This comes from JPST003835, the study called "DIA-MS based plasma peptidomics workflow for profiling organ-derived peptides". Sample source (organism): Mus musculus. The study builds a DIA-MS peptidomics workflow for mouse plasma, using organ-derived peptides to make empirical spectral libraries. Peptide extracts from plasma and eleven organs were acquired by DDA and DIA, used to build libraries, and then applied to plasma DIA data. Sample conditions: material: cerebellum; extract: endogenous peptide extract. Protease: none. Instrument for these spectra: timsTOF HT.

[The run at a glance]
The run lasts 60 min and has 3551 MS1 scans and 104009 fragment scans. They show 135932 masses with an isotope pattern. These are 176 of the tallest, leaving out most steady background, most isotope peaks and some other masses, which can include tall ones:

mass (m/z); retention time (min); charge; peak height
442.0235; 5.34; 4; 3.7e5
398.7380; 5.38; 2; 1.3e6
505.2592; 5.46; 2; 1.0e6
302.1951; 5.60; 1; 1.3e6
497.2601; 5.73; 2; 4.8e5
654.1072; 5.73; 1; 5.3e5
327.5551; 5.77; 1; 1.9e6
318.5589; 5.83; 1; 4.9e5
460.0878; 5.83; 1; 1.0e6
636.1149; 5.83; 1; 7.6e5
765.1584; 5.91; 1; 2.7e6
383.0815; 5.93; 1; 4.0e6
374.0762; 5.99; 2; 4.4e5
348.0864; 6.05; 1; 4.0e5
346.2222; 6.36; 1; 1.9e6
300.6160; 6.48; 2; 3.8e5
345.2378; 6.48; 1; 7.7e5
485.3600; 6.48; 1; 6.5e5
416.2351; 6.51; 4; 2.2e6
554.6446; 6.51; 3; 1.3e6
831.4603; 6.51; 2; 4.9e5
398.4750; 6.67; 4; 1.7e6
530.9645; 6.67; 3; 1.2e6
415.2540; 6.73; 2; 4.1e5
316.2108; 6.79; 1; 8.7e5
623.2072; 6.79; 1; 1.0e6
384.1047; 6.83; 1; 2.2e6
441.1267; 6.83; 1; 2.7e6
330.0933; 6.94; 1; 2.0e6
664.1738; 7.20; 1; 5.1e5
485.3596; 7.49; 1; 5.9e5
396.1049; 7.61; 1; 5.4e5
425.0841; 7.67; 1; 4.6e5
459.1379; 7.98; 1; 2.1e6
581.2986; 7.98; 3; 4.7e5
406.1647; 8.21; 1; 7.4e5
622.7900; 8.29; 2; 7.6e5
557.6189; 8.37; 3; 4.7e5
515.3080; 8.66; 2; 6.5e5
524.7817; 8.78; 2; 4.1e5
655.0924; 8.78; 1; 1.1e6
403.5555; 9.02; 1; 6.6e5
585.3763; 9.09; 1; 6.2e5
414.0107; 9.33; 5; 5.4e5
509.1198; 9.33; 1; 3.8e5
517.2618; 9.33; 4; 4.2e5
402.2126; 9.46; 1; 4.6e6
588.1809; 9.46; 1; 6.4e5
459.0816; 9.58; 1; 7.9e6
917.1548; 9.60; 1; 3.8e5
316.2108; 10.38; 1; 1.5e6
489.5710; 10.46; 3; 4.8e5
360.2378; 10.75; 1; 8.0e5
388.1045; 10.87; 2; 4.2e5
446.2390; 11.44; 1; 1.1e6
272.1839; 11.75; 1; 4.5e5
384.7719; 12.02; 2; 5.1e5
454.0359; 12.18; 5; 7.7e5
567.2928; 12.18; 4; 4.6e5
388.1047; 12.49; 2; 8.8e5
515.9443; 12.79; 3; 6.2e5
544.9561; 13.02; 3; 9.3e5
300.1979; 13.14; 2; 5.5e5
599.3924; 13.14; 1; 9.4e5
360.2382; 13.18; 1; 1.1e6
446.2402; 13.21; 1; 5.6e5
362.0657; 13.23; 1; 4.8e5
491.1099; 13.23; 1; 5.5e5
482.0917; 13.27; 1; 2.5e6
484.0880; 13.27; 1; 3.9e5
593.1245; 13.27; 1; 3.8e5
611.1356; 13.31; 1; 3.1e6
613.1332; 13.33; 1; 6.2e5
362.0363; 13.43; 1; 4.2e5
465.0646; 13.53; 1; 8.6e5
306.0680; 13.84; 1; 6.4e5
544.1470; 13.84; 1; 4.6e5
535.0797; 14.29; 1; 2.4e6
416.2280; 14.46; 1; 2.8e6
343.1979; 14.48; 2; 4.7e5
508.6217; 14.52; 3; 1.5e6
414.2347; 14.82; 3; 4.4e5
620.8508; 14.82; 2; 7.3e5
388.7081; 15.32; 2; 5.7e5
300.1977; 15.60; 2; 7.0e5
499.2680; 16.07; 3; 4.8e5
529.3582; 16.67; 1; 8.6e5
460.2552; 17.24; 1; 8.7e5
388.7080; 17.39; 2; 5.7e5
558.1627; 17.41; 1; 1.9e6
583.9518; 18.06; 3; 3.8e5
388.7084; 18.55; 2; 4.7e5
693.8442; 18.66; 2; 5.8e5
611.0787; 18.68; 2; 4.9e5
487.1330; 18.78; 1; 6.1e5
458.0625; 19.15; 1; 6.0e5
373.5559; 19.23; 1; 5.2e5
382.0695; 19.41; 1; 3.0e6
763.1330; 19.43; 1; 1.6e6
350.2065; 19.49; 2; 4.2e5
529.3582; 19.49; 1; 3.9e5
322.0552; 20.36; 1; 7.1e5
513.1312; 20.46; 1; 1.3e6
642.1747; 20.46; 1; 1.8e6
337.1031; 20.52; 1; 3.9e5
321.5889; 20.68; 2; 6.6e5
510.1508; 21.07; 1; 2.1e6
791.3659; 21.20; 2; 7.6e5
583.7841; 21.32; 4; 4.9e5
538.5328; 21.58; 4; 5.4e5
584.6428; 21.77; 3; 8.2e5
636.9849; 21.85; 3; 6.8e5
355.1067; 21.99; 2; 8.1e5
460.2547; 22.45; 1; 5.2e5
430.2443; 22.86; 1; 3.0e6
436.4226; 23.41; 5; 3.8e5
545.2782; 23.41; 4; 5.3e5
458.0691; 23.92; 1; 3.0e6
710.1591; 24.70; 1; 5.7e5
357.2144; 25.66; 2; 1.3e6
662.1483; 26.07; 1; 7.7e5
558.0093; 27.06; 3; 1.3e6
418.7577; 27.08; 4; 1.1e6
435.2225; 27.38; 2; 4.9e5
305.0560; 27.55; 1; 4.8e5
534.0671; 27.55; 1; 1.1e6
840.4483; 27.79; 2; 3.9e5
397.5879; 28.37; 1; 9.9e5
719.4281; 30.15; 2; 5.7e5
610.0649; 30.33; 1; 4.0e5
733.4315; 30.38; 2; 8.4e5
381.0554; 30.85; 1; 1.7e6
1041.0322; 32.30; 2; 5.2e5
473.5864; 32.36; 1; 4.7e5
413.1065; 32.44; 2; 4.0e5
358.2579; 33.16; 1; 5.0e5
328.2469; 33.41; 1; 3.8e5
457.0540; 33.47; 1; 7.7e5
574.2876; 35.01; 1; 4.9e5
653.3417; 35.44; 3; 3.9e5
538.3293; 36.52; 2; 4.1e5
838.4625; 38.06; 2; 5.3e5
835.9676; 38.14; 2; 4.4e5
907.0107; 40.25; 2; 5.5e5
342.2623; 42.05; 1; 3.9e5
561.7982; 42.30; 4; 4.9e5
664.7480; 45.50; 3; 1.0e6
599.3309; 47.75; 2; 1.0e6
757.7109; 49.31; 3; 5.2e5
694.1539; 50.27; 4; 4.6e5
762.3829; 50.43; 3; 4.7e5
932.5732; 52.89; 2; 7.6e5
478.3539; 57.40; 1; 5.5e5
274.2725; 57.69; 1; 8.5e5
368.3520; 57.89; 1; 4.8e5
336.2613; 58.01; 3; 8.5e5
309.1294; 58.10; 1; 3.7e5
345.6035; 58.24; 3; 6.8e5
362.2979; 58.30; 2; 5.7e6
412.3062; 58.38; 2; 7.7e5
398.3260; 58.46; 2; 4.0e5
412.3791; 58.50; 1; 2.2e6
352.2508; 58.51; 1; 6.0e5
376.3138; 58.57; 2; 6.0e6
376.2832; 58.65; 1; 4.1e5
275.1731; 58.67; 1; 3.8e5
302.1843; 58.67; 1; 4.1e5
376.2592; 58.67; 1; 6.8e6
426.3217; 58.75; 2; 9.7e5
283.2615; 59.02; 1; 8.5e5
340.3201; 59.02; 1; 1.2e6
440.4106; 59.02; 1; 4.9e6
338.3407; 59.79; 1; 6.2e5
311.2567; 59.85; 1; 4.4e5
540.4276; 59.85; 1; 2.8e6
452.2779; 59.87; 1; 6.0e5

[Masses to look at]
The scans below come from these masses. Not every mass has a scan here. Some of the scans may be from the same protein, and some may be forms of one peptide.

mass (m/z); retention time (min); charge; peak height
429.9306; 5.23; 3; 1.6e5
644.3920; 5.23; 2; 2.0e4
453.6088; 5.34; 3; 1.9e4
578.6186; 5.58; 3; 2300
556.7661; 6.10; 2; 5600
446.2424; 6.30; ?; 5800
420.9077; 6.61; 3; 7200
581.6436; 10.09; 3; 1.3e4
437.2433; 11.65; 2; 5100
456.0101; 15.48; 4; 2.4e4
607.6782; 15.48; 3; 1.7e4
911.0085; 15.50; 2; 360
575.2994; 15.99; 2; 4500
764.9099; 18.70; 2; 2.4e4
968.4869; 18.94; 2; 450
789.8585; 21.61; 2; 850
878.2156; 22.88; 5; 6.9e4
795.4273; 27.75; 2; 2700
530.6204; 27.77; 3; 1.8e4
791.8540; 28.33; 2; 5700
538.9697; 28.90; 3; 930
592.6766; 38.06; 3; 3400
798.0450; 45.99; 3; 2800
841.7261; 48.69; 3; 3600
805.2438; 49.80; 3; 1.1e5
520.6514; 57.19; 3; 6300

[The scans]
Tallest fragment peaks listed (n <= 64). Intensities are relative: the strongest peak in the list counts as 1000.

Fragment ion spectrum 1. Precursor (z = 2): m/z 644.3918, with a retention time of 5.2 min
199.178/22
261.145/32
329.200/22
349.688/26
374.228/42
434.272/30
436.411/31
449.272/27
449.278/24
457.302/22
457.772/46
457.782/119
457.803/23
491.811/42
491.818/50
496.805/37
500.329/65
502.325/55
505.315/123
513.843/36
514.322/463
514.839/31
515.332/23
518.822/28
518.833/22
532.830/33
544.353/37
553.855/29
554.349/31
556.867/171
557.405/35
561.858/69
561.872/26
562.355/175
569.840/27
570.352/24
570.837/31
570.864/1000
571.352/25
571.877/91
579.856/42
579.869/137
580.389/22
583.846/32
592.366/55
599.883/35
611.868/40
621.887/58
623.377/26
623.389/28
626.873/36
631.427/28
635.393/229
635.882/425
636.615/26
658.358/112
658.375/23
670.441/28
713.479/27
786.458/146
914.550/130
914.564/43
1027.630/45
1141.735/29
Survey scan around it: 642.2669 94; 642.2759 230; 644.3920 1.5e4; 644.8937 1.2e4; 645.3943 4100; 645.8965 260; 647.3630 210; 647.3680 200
Peak annotations:
- y2 +LE, 261.145
- y3 +L, 374.228
- y4 +K, 502.325
- y7^2+ +RKK, 457.803
- b6, 658.358
- b7 +K, 786.458
- b8 +K, 914.550
- b8^2+, 457.782
- b9 +L, 1027.630
- b9^2+, 514.322
- b10^2+ +L, 570.864
- b8-17^2+, 449.272
- b9-18^2+, 505.315
- b10-18^2+, 561.858
- b10-17^2+, 562.355
- prec-18^2+, 635.393
- prec-17^2+, 635.882
Best candidate: NSATRKKKLLE
P(correct): 0.99
Protein: Spectrin alpha chain, non-erythrocytic 1 (Sptan1, P16546)

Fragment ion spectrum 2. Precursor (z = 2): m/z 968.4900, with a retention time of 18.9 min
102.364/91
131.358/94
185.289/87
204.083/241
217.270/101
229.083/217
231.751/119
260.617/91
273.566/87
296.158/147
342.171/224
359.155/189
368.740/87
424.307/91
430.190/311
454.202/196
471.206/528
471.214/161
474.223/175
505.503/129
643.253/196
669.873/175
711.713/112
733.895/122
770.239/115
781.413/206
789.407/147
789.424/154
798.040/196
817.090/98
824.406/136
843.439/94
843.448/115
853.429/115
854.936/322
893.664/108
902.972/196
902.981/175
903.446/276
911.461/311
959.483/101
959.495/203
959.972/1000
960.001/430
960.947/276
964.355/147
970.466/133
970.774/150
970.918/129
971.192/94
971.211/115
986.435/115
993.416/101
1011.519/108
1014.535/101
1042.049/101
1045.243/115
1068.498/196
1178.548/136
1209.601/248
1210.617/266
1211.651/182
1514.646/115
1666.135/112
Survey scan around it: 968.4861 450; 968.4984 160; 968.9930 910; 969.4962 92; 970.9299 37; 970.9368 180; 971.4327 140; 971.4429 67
Peak annotations:
- y3 +PEN, 359.155
- y4 +A, 430.190
- y8, 843.439
- y10 +PA, 1011.519
- y12 +PT, 1209.601
- b2 +[+42.0106]-GE, 229.083
- b3 +I, 342.171
- b4 +E, 471.206
- b7 +QKP, 824.406
- b15^2+, 789.424
- y15-17^2+, 789.407
- prec-18^2+, 959.483
- prec-17^2+, 959.972
- int(PTP), 296.158
Best candidate: [+42.0106]-GEIEQKPTPASRLGAPEN
P(correct): 0.99
Protein: FERM, ARHGEF and pleckstrin domain-containing protein 1 (Farp1, F8VPU2)

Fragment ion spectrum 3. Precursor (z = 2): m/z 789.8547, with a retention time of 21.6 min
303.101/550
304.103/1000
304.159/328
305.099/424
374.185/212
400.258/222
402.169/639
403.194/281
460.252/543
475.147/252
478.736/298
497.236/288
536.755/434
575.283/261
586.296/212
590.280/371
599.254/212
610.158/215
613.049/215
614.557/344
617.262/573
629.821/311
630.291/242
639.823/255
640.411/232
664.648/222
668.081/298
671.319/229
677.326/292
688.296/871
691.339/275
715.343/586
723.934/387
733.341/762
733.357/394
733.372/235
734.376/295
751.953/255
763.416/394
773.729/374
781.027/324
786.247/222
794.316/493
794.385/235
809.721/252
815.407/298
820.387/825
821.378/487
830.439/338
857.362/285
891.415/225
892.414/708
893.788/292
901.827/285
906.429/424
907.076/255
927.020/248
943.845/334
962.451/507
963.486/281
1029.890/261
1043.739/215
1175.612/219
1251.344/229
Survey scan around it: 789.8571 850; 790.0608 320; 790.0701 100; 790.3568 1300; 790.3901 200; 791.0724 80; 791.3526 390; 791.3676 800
Peak annotations:
- y2 +RE, 304.159
- y4 +GV, 460.252
- y5 +D, 575.283
- y7 +GT, 733.341
- y8 +S, 820.387
- y9 +A, 891.415
- y10 +A, 962.451
- b2 +[+42.0106]-ME, 303.101
- b3 +V, 402.169
- b5 +SQ, 617.262
- b6 +A, 688.296
- y7-18, 715.343
- y11-18^2+, 536.755
- y13-17^2+, 630.291
- b5-18, 599.254
Best candidate: [+42.0106]-MEVSQAASGTDGVRE
P(correct): 0.99
Protein: Sarcoplasmic/endoplasmic reticulum calcium ATPase regulator ARLN (Arln, Q99M08)

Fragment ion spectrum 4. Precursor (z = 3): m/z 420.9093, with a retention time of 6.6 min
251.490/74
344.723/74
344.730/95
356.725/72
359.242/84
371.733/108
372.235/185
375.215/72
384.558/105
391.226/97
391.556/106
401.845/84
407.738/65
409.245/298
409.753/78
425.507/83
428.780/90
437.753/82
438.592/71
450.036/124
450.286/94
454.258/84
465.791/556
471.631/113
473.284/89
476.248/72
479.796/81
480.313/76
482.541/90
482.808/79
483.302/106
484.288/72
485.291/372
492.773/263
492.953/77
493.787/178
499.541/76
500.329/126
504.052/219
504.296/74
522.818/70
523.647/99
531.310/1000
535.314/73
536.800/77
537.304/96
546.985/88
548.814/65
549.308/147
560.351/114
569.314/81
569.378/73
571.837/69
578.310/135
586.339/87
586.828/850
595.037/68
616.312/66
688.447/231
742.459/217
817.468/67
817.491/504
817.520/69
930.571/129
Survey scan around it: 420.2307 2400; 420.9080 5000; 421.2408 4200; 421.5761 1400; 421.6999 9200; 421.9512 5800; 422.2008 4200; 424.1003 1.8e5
Peak annotations:
- y5, 560.351
- y6 +K, 688.447
- y6^2+, 344.730
- y7 +E, 817.491
- y7^2+, 409.245
- y8 +I, 930.571
- y8^2+, 465.791
- y9^2+ +M, 531.310
- b9^2+, 536.800
- y10-18^2+, 586.339
- y10-17^2+, 586.828
- int(KRS), 372.235
- int(KRSK), 500.329
- b9^2+ 13C, 537.304
Best candidate: AQMIEKRSKLG
P(correct): 0.99
Protein: Spectrin alpha chain, non-erythrocytic 1 (Sptan1, P16546)

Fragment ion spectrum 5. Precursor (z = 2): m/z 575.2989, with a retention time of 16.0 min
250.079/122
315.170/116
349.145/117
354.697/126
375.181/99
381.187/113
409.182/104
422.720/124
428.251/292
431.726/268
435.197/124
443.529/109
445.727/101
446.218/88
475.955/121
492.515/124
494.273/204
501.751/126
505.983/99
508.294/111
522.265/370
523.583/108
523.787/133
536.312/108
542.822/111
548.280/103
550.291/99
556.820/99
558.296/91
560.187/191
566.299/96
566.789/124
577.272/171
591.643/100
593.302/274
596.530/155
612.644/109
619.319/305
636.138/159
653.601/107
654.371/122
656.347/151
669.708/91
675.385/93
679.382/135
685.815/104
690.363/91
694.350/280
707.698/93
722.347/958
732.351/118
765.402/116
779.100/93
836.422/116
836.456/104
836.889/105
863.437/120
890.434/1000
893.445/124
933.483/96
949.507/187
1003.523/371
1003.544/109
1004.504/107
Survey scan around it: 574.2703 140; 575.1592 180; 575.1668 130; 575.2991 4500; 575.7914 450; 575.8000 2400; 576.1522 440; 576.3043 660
Peak annotations:
- y4, 428.251
- y6 +HE, 694.350
- y7 +A, 765.402
- y8 +A, 836.422
- y9 +L, 949.507
- b6, 593.302
- b7 +E, 722.347
- b9 +PA, 890.434
- b9^2+, 445.727
- b10 +I, 1003.523
- prec-18^2+, 566.299
- prec-17^2+, 566.789
- int(AAHE), 409.182
- int(AHEP), 435.197
Best candidate: AELAAHEPAIQ
P(correct): 0.99
Protein: Spectrin alpha chain, non-erythrocytic 1 (Sptan1, P16546)

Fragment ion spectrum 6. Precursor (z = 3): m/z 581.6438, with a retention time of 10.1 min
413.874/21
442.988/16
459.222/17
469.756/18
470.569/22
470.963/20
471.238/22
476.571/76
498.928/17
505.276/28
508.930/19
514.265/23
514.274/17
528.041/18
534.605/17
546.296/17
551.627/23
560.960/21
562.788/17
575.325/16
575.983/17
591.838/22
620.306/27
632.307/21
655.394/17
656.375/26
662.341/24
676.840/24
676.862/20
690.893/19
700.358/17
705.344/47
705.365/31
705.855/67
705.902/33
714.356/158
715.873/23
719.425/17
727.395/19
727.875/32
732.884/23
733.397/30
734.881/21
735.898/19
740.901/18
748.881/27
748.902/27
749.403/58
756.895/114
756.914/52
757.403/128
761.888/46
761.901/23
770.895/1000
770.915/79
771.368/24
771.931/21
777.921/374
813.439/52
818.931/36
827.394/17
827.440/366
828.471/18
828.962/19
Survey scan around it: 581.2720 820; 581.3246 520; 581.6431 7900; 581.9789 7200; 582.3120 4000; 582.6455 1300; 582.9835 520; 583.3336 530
Peak annotations:
- y13^2+, 705.902
- y14^2+ +S, 749.403
- y15^2+ +G, 777.921
- b14^2+, 714.356
- b15^2+ +L, 770.895
- b16^2+ +I, 827.440
- y14-17^2+, 740.901
- b14-18^2+, 705.344
- b15-18^2+, 761.888
- b16-17^2+, 818.931
Best candidate: STGSTSTHRRPSATLIA
P(correct): 0.90
Protein: Mitochondrial glutamate carrier 2 (Slc25a18, Q9DB41)

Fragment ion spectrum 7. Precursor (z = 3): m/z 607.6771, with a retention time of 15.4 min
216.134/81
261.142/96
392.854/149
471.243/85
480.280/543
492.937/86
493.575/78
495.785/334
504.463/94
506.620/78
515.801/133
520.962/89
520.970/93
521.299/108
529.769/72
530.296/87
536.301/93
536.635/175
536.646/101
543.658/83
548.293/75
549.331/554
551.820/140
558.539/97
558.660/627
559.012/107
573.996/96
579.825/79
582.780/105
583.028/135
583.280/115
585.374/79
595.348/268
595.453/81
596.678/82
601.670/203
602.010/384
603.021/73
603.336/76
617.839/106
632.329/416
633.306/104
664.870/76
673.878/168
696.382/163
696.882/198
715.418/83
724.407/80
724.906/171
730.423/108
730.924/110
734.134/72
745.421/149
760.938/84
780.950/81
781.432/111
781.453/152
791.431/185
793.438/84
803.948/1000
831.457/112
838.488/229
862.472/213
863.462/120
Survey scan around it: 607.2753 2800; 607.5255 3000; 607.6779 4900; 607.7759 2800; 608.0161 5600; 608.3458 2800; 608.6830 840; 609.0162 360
Peak annotations:
- y2 +LE, 261.142
- y7, 791.431
- y8 +A, 862.472
- y9^2+ +K, 495.785
- y11^2+ +AK, 595.348
- y13^2+ +SD, 696.382
- y15^2+ +SK, 803.948
- y15^3+, 536.301
- y16^3+ +L, 573.996
- b6, 632.329
- b8 +AK, 831.457
- b9^2+ +K, 480.280
- b10^2+ +A, 515.801
- b14^2+, 724.407
- b15^2+ +L, 780.950
- prec-18^3+, 601.670
- prec-17^3+, 602.010
- int(SK), 216.134
- y15^3+ 13C, 536.635
- y13^2+ 13C, 696.882
- b15^2+ 13C, 781.453
Best candidate: TLSKSDAKKAASKMLLE
P(correct): 0.99
Protein: Chitinase domain-containing protein 1 (Chid1, Q922Q9)

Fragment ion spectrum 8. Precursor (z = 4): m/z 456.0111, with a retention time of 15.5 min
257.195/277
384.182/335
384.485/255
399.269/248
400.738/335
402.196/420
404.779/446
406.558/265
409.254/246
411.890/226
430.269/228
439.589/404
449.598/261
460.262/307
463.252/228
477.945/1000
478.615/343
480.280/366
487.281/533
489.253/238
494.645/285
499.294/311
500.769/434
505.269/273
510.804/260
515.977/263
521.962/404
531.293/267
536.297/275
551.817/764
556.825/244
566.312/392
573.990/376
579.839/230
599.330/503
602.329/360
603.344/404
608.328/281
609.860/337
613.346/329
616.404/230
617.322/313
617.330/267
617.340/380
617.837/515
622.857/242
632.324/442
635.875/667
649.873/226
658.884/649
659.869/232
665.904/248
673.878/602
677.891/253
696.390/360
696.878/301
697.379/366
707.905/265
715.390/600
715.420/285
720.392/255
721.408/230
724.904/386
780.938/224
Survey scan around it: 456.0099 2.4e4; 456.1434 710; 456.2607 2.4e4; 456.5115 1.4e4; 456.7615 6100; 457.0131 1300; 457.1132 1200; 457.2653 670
Same neutral mass as scan 7, in a different charge state and at about the same time. Shared peaks include scan 7's b6, b9^2+, b15^2+, y13^2+, y15^3+ and y16^3+.
Peak annotations:
- y4, 505.269
- y6 +SK, 720.392
- y13^2+, 696.390
- y15^3+ +SK, 536.297
- y16^3+ +L, 573.990
- b4, 430.269
- b6 +SD, 632.324
- b9^2+ +AKK, 480.280
- b13^2+, 658.884
- b13^3+, 439.589
- b15^2+ +ML, 780.938
- y9-17^2+, 487.281
- b5-18, 499.294
- b13-18^2+, 649.873
- b14-18^2+, 715.390
- int(AKKA), 399.269
- int(KSDA), 402.196
- int(SKML), 460.262
Best candidate: TLSKSDAKKAASKMLLE
P(correct): 0.99
Protein: Chitinase domain-containing protein 1 (Chid1, Q922Q9)

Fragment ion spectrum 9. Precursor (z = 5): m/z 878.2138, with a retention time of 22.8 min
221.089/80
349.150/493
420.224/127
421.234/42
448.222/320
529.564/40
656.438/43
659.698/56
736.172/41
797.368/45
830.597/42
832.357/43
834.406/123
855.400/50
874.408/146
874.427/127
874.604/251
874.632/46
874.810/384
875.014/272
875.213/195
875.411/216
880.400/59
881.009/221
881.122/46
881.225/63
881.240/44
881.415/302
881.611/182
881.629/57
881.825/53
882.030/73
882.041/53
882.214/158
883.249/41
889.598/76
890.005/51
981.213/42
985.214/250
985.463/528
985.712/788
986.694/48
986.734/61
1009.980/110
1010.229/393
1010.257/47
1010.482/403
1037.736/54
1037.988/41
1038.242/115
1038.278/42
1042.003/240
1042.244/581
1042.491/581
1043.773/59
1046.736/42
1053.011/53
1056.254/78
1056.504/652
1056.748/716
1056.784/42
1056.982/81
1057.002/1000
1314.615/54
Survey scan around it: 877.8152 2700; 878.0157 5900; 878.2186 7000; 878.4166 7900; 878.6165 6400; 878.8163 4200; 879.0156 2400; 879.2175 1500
Peak annotations: none made
Best candidate: no confident match

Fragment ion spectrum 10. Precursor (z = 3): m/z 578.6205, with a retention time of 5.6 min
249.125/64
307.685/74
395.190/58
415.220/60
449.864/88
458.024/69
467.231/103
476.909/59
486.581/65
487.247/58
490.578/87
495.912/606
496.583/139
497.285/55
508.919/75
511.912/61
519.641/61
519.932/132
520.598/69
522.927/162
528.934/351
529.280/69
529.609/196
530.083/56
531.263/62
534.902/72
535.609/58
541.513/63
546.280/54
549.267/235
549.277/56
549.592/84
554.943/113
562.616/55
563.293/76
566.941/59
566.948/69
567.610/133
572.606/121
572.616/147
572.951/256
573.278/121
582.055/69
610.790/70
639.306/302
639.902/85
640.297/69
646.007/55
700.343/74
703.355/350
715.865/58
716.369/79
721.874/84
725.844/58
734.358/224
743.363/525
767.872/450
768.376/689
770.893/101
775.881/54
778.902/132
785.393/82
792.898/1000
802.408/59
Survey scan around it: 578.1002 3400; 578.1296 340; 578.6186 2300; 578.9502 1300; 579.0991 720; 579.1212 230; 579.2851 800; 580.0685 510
Peak annotations:
- y2 +VM, 249.125
- y12^2+, 610.790
- y13^2+ +G, 639.306
- y14^2+ +K, 703.355
- y15^2+ +E, 767.872
- y16^3+ +Q, 554.943
- b15^2+, 743.363
- b16^2+ +V, 792.898
- b15-18^2+, 734.358
- prec-18^3+, 572.616
- prec-17^3+, 572.951
- y15^2+ 13C, 768.376
Best candidate: AQEKGASRGRGGNESVM
P(correct): 0.90
Protein: Excitatory amino acid transporter 4 (Slc1a6, O35544)

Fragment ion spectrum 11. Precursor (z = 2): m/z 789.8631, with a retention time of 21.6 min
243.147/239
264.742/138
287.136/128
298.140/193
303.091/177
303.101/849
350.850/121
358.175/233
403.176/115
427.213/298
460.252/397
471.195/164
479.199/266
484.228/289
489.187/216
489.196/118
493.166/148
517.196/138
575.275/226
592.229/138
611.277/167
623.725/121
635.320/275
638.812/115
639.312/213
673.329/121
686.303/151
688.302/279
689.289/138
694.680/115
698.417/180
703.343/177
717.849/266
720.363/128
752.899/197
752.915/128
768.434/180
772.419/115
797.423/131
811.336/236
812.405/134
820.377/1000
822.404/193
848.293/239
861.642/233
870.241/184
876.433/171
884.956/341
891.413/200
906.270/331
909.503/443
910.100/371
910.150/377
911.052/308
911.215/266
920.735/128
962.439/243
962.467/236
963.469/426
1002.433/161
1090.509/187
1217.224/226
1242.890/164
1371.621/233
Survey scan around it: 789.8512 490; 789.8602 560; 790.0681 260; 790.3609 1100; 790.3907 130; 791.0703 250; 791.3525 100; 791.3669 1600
The same precursor as scan 3 and at about the same time. The peaks in common include that scan's b2, b6, y4, y5, y8, y9 and y10.
Peak annotations:
- y4, 460.252
- y5 +D, 575.275
- y8 +SGT, 820.377
- y9 +A, 891.413
- y10 +A, 962.467
- y11 +Q, 1090.509
- y13^2+ +VS, 638.812
- y14^2+ +E, 703.343
- b2 +[+42.0106]-ME, 303.101
- b4 +VS, 489.196
- b6 +QA, 688.302
- y2-17, 287.136
- y7-18^2+, 358.175
- b4-18, 471.195
Best candidate: [+42.0106]-MEVSQAASGTDGVRE
P(correct): 0.99
Protein: Sarcoplasmic/endoplasmic reticulum calcium ATPase regulator ARLN (Arln, Q99M08)

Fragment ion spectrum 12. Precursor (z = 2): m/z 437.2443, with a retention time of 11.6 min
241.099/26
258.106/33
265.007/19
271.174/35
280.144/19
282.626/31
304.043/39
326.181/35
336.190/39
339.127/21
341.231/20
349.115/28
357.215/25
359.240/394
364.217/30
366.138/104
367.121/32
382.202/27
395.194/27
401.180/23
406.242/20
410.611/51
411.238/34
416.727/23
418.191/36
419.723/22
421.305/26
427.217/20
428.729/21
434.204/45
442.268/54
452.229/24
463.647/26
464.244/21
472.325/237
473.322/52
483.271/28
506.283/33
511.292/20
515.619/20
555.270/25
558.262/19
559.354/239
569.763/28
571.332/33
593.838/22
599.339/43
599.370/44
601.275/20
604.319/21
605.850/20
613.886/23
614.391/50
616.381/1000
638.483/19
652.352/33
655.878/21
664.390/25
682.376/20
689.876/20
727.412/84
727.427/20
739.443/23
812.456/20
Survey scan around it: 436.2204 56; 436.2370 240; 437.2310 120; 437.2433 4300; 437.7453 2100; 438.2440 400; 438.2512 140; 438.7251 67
Peak annotations:
- y3 +ALR, 359.240
- y4 +I, 472.325
- y5 +S, 559.354
- y6 +G, 616.381
- b2 +EQ, 258.106
- y2-17, 271.174
- y3-18, 341.231
- y6-17, 599.339
- y7-17, 727.412
- prec-17^2+, 428.729
Best candidate: EQGSIALR
P(correct): 0.99
Protein: Spectrin alpha chain, non-erythrocytic 1 (Sptan1, P16546)

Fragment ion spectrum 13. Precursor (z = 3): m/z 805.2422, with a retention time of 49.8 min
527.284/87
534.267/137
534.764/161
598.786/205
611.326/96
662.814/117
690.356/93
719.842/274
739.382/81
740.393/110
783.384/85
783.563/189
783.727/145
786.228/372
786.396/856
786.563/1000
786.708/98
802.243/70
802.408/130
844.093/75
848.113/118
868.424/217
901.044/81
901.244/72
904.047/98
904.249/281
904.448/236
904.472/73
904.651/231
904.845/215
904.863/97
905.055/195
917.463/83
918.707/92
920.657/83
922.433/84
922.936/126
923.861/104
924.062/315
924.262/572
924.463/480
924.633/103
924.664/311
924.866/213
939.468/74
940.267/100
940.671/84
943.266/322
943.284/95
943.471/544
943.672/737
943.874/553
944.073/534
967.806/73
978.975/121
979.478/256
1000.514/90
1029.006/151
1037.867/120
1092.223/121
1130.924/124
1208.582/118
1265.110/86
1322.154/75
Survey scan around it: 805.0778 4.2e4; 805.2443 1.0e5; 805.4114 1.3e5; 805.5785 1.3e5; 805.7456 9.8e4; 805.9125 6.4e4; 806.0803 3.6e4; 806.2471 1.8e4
Peak annotations: none made
Best candidate: unidentified

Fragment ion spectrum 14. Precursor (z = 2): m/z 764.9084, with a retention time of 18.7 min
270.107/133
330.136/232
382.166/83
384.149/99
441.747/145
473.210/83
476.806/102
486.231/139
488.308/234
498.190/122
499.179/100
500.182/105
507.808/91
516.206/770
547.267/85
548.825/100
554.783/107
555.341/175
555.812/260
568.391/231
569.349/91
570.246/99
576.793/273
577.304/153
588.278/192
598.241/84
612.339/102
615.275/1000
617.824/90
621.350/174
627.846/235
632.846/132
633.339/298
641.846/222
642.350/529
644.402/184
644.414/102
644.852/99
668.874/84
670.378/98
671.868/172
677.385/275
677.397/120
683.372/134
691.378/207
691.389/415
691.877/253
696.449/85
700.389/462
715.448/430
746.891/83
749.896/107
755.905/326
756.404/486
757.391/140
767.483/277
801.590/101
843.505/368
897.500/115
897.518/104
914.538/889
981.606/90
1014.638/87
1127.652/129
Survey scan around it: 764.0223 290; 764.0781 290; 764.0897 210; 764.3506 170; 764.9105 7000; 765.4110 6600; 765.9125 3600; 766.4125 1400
Peak annotations:
- y4, 488.308
- y5 +R, 644.414
- y6 +A, 715.448
- y7 +Q, 843.505
- y8 +A, 914.538
- y10 +NV, 1127.652
- y11^2+ +N, 621.350
- y12^2+ +T, 671.868
- y13^2+ +G, 700.389
- b5, 516.206
- b6 +V, 615.275
- b12^2+, 641.846
- b13^2+ +V, 691.378
- y8-17, 897.518
- y10-17^2+, 555.812
- y11-18^2+, 612.339
- y13-17^2+, 691.877
- b3-18, 270.107
- b4-18, 384.149
- b5-18, 498.190
- b5-17, 499.179
- b6-17, 598.241
- b11-17^2+, 576.793
- b12-18^2+, 632.846
- b12-17^2+, 633.339
- prec-18^2+, 755.905
- prec-17^2+, 756.404
Best candidate: [+42.0106]-SGTNNVAQARKLVE
P(correct): 0.99
Protein: Guanine nucleotide-binding protein G(I)/G(S)/G(O) subunit gamma-7 (Gng7, Q61016)

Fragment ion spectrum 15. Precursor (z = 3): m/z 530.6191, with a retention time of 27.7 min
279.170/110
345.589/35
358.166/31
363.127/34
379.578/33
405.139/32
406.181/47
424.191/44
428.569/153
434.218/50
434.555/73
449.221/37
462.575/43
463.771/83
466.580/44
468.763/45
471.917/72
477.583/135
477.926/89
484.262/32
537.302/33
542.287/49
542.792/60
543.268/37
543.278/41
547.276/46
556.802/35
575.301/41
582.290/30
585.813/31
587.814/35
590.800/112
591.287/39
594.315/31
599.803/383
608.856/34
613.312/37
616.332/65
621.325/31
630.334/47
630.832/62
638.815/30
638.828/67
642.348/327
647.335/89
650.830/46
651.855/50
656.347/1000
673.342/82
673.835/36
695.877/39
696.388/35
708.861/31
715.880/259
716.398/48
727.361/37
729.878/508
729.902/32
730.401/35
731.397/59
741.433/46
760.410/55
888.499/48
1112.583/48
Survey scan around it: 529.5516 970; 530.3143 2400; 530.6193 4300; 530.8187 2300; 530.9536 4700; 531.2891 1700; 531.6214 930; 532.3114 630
Peak annotations:
- y2 +FL, 279.170
- y11^2+, 695.877
- b4, 424.191
- b6 +FR, 727.361
- b9^2+ +KVE, 542.287
- b10^2+ +D, 599.803
- b11^2+ +L, 656.347
- b12^2+ +F, 729.878
- b4-18, 406.181
- b8-18^2+, 468.763
- b10-18^2+, 590.800
- b10-17^2+, 591.287
- b11-18^2+, 647.335
- b9^2+ 13C, 542.792
Best candidate: AQSHFRKVEDLFL
P(correct): 0.98
Protein: Spectrin alpha chain, non-erythrocytic 1 (Sptan1, P16546)

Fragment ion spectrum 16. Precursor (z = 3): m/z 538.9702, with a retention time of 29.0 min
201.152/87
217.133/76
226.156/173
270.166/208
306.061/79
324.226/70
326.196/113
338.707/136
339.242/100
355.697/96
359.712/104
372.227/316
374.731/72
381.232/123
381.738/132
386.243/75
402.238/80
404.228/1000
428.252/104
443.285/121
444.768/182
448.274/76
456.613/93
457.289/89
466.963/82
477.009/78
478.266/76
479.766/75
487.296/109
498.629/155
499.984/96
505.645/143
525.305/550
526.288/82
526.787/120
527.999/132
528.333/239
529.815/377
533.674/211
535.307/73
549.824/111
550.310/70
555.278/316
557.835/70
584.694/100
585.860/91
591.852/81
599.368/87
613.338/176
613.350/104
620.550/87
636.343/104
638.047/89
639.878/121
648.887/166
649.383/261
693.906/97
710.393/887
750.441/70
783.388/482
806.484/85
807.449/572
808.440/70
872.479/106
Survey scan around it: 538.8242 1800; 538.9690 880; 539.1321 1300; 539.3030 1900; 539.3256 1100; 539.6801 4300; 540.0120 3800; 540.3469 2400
Peak annotations:
- b5, 526.288
- b6 +S, 613.338
- b7 +P, 710.393
- b8 +P, 807.449
Best candidate: LLNGQSPPGKPEIHK
P(correct): 0.25
Not ruled out: TRRFVGHTKDVLSV (0.15)
Protein: Prolactin receptor (Prlr, Q08501), if the peptide is right

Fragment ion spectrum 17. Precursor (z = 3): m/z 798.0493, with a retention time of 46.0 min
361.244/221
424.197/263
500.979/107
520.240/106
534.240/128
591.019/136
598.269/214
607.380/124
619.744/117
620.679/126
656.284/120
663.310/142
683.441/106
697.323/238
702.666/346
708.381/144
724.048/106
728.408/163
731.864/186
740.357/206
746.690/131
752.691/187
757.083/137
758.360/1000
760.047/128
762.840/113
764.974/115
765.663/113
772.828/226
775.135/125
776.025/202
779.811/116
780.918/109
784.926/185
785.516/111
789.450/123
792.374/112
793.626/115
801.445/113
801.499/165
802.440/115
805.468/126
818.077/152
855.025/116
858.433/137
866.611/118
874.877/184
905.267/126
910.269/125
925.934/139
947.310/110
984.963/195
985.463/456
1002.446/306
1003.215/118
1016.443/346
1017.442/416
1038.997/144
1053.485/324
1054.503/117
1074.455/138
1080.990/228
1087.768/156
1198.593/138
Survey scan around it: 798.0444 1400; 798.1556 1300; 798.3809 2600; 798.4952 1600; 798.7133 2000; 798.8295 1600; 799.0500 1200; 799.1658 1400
Peak annotations:
- y3 +KLT, 361.244
- y12^2+, 731.864
- y17^2+, 984.963
- y18^2+ +H, 1053.485
- y18^3+, 702.666
- y19^3+ +I, 740.357
- b3 +[+42.0106]-MIH, 424.197
- b9^2+, 534.240
- b10^2+ +Q, 598.269
- b13^2+ +DFS, 772.828
- b15^2+ +FG, 874.877
- b17^2+ +PW, 1016.443
- prec-17^3+, 792.374
Best candidate: [+42.0106]-MIHGFQSSHQDFSFGPWKLT
P(correct): 0.90
Protein: TIP41-like protein (Tiprl, Q8BH58)

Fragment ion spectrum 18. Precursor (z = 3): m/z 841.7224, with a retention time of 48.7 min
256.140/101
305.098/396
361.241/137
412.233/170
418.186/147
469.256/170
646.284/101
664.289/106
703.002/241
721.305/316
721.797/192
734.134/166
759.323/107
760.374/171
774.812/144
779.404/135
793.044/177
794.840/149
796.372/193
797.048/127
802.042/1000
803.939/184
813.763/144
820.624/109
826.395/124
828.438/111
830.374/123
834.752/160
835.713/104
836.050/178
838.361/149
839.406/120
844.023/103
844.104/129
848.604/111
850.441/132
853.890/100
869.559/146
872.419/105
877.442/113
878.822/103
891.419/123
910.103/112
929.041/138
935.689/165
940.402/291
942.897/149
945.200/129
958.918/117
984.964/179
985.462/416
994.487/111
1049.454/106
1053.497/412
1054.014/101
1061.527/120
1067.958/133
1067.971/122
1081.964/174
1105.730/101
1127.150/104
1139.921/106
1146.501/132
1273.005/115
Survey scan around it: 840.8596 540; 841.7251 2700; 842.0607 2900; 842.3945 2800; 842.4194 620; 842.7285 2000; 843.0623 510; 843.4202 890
Against scan 17, the neutral mass is about 131.02 Da heavier. Shared peaks include that scan's y3, y17^2+ and y18^2+. Moved by the same mass, divided by the ion's charge: that scan's b15^2+ to 940.402 (b16^2+ here), b17^2+ to 1081.964 (b18^2+ here).
Peak annotations:
- y3 +KLT, 361.241
- y17^2+, 984.964
- y18^2+ +H, 1053.497
- b2 +[+42.0106]-MM, 305.098
- b3 +I, 418.186
- b6 +HGF, 759.323
- b12^2+, 721.305
- b13^2+ +F, 794.840
- b14^2+ +S, 838.361
- b16^2+ +FG, 940.402
- b18^2+ +PW, 1081.964
- prec-18^3+, 835.713
- prec-17^3+, 836.050
- int(PWK), 412.233
- int(GPWK), 469.256
- y17^2+ 13C, 985.462
Best candidate: [+42.0106]-MMIHGFQSSHQDFSFGPWKLT
P(correct): 0.90
Protein: TIP41-like protein (Tiprl, Q8BH58)

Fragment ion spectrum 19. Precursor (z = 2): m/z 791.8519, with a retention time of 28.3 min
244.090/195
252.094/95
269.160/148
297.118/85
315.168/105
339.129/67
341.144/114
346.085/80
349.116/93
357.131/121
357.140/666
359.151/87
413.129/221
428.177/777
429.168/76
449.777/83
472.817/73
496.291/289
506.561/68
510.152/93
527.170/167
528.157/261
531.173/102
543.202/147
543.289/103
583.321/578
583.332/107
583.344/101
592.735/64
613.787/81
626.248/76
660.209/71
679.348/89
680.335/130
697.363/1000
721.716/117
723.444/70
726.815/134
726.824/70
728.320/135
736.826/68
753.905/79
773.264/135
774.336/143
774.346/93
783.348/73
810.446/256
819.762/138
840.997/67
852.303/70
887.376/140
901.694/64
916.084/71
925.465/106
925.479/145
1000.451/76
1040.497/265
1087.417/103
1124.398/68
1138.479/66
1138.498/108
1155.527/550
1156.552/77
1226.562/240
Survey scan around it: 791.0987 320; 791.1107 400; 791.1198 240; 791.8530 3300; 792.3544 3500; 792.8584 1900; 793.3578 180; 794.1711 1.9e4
Peak annotations:
- y2 +LH, 269.160
- y4 +NL, 496.291
- y5 +S, 583.321
- y6 +N, 697.363
- y7 +L, 810.446
- y8 +D, 925.479
- y9 +D, 1040.497
- y10 +D, 1155.527
- y11 +A, 1226.562
- y11^2+, 613.787
- b3 +[+42.0106]-AEN, 357.140
- b4 +A, 428.177
- b5 +D, 543.202
- b7 +DD, 773.264
- b10 +LNS, 1087.417
- y6-18, 679.348
- y6-17, 680.335
- y10-17, 1138.498
- y13-17^2+, 726.815
- b3-18, 339.129
- prec-17^2+, 783.348
- int(EN), 244.090
- int(LNS), 315.168
- int(DDD), 346.085
Best candidate: [+42.0106]-AENADDDLNSNLLH
P(correct): 0.99
Protein: Glucose 1,6-bisphosphate synthase (Pgm2l1, Q8CAA7)

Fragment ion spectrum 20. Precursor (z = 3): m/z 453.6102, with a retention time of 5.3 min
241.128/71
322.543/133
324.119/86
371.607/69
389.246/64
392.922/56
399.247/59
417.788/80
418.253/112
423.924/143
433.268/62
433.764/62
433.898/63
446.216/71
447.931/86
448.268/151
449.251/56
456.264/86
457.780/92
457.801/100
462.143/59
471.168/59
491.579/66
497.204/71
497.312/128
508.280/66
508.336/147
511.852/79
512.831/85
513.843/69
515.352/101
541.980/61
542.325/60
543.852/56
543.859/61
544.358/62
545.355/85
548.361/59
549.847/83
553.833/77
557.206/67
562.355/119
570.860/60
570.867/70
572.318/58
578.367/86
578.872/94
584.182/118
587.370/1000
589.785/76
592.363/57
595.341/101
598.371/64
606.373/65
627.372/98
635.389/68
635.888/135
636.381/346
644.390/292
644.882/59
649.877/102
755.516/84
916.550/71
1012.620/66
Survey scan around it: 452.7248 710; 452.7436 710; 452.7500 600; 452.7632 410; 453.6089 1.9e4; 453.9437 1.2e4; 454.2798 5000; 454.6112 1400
Peak annotations:
- y8^2+, 508.336
- y9^2+ +A, 543.852
- y10^2+ +S, 587.370
- y11^2+ +N, 644.390
- b10^2+, 549.847
- y10-18^2+, 578.367
- y11-18^2+, 635.389
- prec-17^3+, 447.931
- y9^2+ 13C, 544.358
- y10-18^2+ 13C, 578.872
Best candidate: ANSATRKKKLLE
P(correct): 0.98
Protein: Spectrin alpha chain, non-erythrocytic 1 (Sptan1, P16546)

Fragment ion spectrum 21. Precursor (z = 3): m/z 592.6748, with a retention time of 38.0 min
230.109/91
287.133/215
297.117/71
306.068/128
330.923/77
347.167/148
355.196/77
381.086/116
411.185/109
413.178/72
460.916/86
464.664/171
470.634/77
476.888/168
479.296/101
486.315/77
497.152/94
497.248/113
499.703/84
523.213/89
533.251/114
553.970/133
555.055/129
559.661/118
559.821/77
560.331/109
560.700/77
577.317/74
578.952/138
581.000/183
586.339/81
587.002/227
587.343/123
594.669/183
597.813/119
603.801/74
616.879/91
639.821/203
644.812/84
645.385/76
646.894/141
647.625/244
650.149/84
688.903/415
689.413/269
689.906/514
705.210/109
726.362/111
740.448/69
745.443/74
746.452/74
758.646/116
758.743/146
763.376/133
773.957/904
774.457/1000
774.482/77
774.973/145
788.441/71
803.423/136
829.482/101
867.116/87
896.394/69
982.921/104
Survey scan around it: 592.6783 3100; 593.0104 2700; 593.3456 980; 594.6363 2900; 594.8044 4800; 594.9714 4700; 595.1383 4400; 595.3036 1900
Peak annotations:
- y10^2+, 560.331
- y11^2+ +L, 616.879
- y12^2+ +G, 645.385
- y13^2+ +S, 688.903
- y14^2+ +L, 745.443
- y15^2+ +G, 773.957
- b3 +TQG, 287.133
- y16-17^2+, 829.482
- prec-17^3+, 587.002
- y15^2+ 13C, 774.457
Best candidate: TQGLSGLYRGLGATLLR
P(correct): 0.90
Protein: Mitochondrial glutamate carrier 2 (Slc25a18, Q9DB41)

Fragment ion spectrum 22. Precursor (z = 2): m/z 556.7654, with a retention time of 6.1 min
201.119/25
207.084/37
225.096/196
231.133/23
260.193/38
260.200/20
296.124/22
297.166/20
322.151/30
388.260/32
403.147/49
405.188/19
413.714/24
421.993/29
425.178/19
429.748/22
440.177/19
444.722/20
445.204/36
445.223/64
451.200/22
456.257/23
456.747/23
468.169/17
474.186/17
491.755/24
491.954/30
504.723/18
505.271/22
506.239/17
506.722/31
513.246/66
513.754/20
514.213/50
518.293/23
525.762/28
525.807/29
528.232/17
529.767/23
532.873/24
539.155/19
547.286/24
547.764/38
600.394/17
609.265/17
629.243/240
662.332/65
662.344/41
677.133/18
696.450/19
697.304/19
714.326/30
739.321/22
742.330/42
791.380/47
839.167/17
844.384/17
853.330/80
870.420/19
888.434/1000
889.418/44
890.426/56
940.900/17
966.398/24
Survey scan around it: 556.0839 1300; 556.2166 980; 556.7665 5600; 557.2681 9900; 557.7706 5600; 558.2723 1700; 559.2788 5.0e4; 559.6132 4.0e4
Peak annotations:
- y2 +LK, 260.200
- y6, 662.332
- y7 +E, 791.380
- y8 +P, 888.434
- y8^2+, 444.722
- y9^2+ +H, 513.246
- b2 +SH, 225.096
- b3 +P, 322.151
- b4 +E, 451.200
- b6 +SA, 609.265
- b8 +ED, 853.330
- b9 +L, 966.398
- y8-18, 870.420
- b2-18, 207.084
- b6-18^2+, 296.124
- prec-18^2+, 547.764
- int(SAED), 403.147
- int(PESAE), 514.213
- int(PESAED), 629.243
Best candidate: SHPESAEDLK
P(correct): 0.99
Protein: Spectrin alpha chain, non-erythrocytic 1 (Sptan1, P16546)

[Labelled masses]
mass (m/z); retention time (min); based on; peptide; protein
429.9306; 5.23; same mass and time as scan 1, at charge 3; NSATRKKKLLE; Sptan1
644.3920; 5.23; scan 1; NSATRKKKLLE; Sptan1
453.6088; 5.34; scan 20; ANSATRKKKLLE; Sptan1
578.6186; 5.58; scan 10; AQEKGASRGRGGNESVM; Slc1a6
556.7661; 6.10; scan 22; SHPESAEDLK; Sptan1
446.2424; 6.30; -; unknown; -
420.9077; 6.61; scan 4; AQMIEKRSKLG; Sptan1
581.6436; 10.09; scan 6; STGSTSTHRRPSATLIA; Slc25a18
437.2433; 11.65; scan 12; EQGSIALR; Sptan1
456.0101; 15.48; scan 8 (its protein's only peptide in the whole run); TLSKSDAKKAASKMLLE; Chid1 (rests on one peptide)
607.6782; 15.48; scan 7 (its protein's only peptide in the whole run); TLSKSDAKKAASKMLLE; Chid1 (rests on one peptide)
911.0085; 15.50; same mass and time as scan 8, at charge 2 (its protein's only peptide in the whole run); TLSKSDAKKAASKMLLE; Chid1 (rests on one peptide)
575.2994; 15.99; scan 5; AELAAHEPAIQ; Sptan1
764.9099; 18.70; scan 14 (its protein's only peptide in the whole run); [+42.0106]-SGTNNVAQARKLVE; Gng7 (rests on one peptide)
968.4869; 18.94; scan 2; [+42.0106]-GEIEQKPTPASRLGAPEN; Farp1
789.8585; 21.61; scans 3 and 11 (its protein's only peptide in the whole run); [+42.0106]-MEVSQAASGTDGVRE; Arln (rests on one peptide)
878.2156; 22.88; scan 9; unknown; -
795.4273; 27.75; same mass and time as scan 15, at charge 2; AQSHFRKVEDLFL; Sptan1
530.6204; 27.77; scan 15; AQSHFRKVEDLFL; Sptan1
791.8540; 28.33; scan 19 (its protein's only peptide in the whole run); [+42.0106]-AENADDDLNSNLLH; Pgm2l1 (rests on one peptide)
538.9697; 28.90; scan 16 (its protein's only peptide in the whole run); LLNGQSPPGKPEIHK (only a guess); Prlr, if the peptide is right (rests on one peptide)
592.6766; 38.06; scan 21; TQGLSGLYRGLGATLLR; Slc25a18
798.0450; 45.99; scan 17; [+42.0106]-MIHGFQSSHQDFSFGPWKLT; Tiprl
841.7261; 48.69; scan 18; [+42.0106]-MMIHGFQSSHQDFSFGPWKLT; Tiprl
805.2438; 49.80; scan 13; unknown; -
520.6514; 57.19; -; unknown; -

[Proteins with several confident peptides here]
- Scans 1, 4, 5, 12, 15, 20 and 22: 7 peptides of Spectrin alpha chain, non-erythrocytic 1 (Sptan1, P16546). These scans cover residues 1038-1045, 1302-1311, 1538-1548, 1811-1821 and 2070-2094 of its 2472 residues.
- Scans 6 and 21: 2 peptides of Mitochondrial glutamate carrier 2 (Slc25a18, Q9DB41). These scans cover residues 159-175 and 181-197 of its 320 residues.
- Scans 17 and 18: 2 peptides of TIP41-like protein (Tiprl, Q8BH58). These scans cover residues 1-21 of its 271 residues.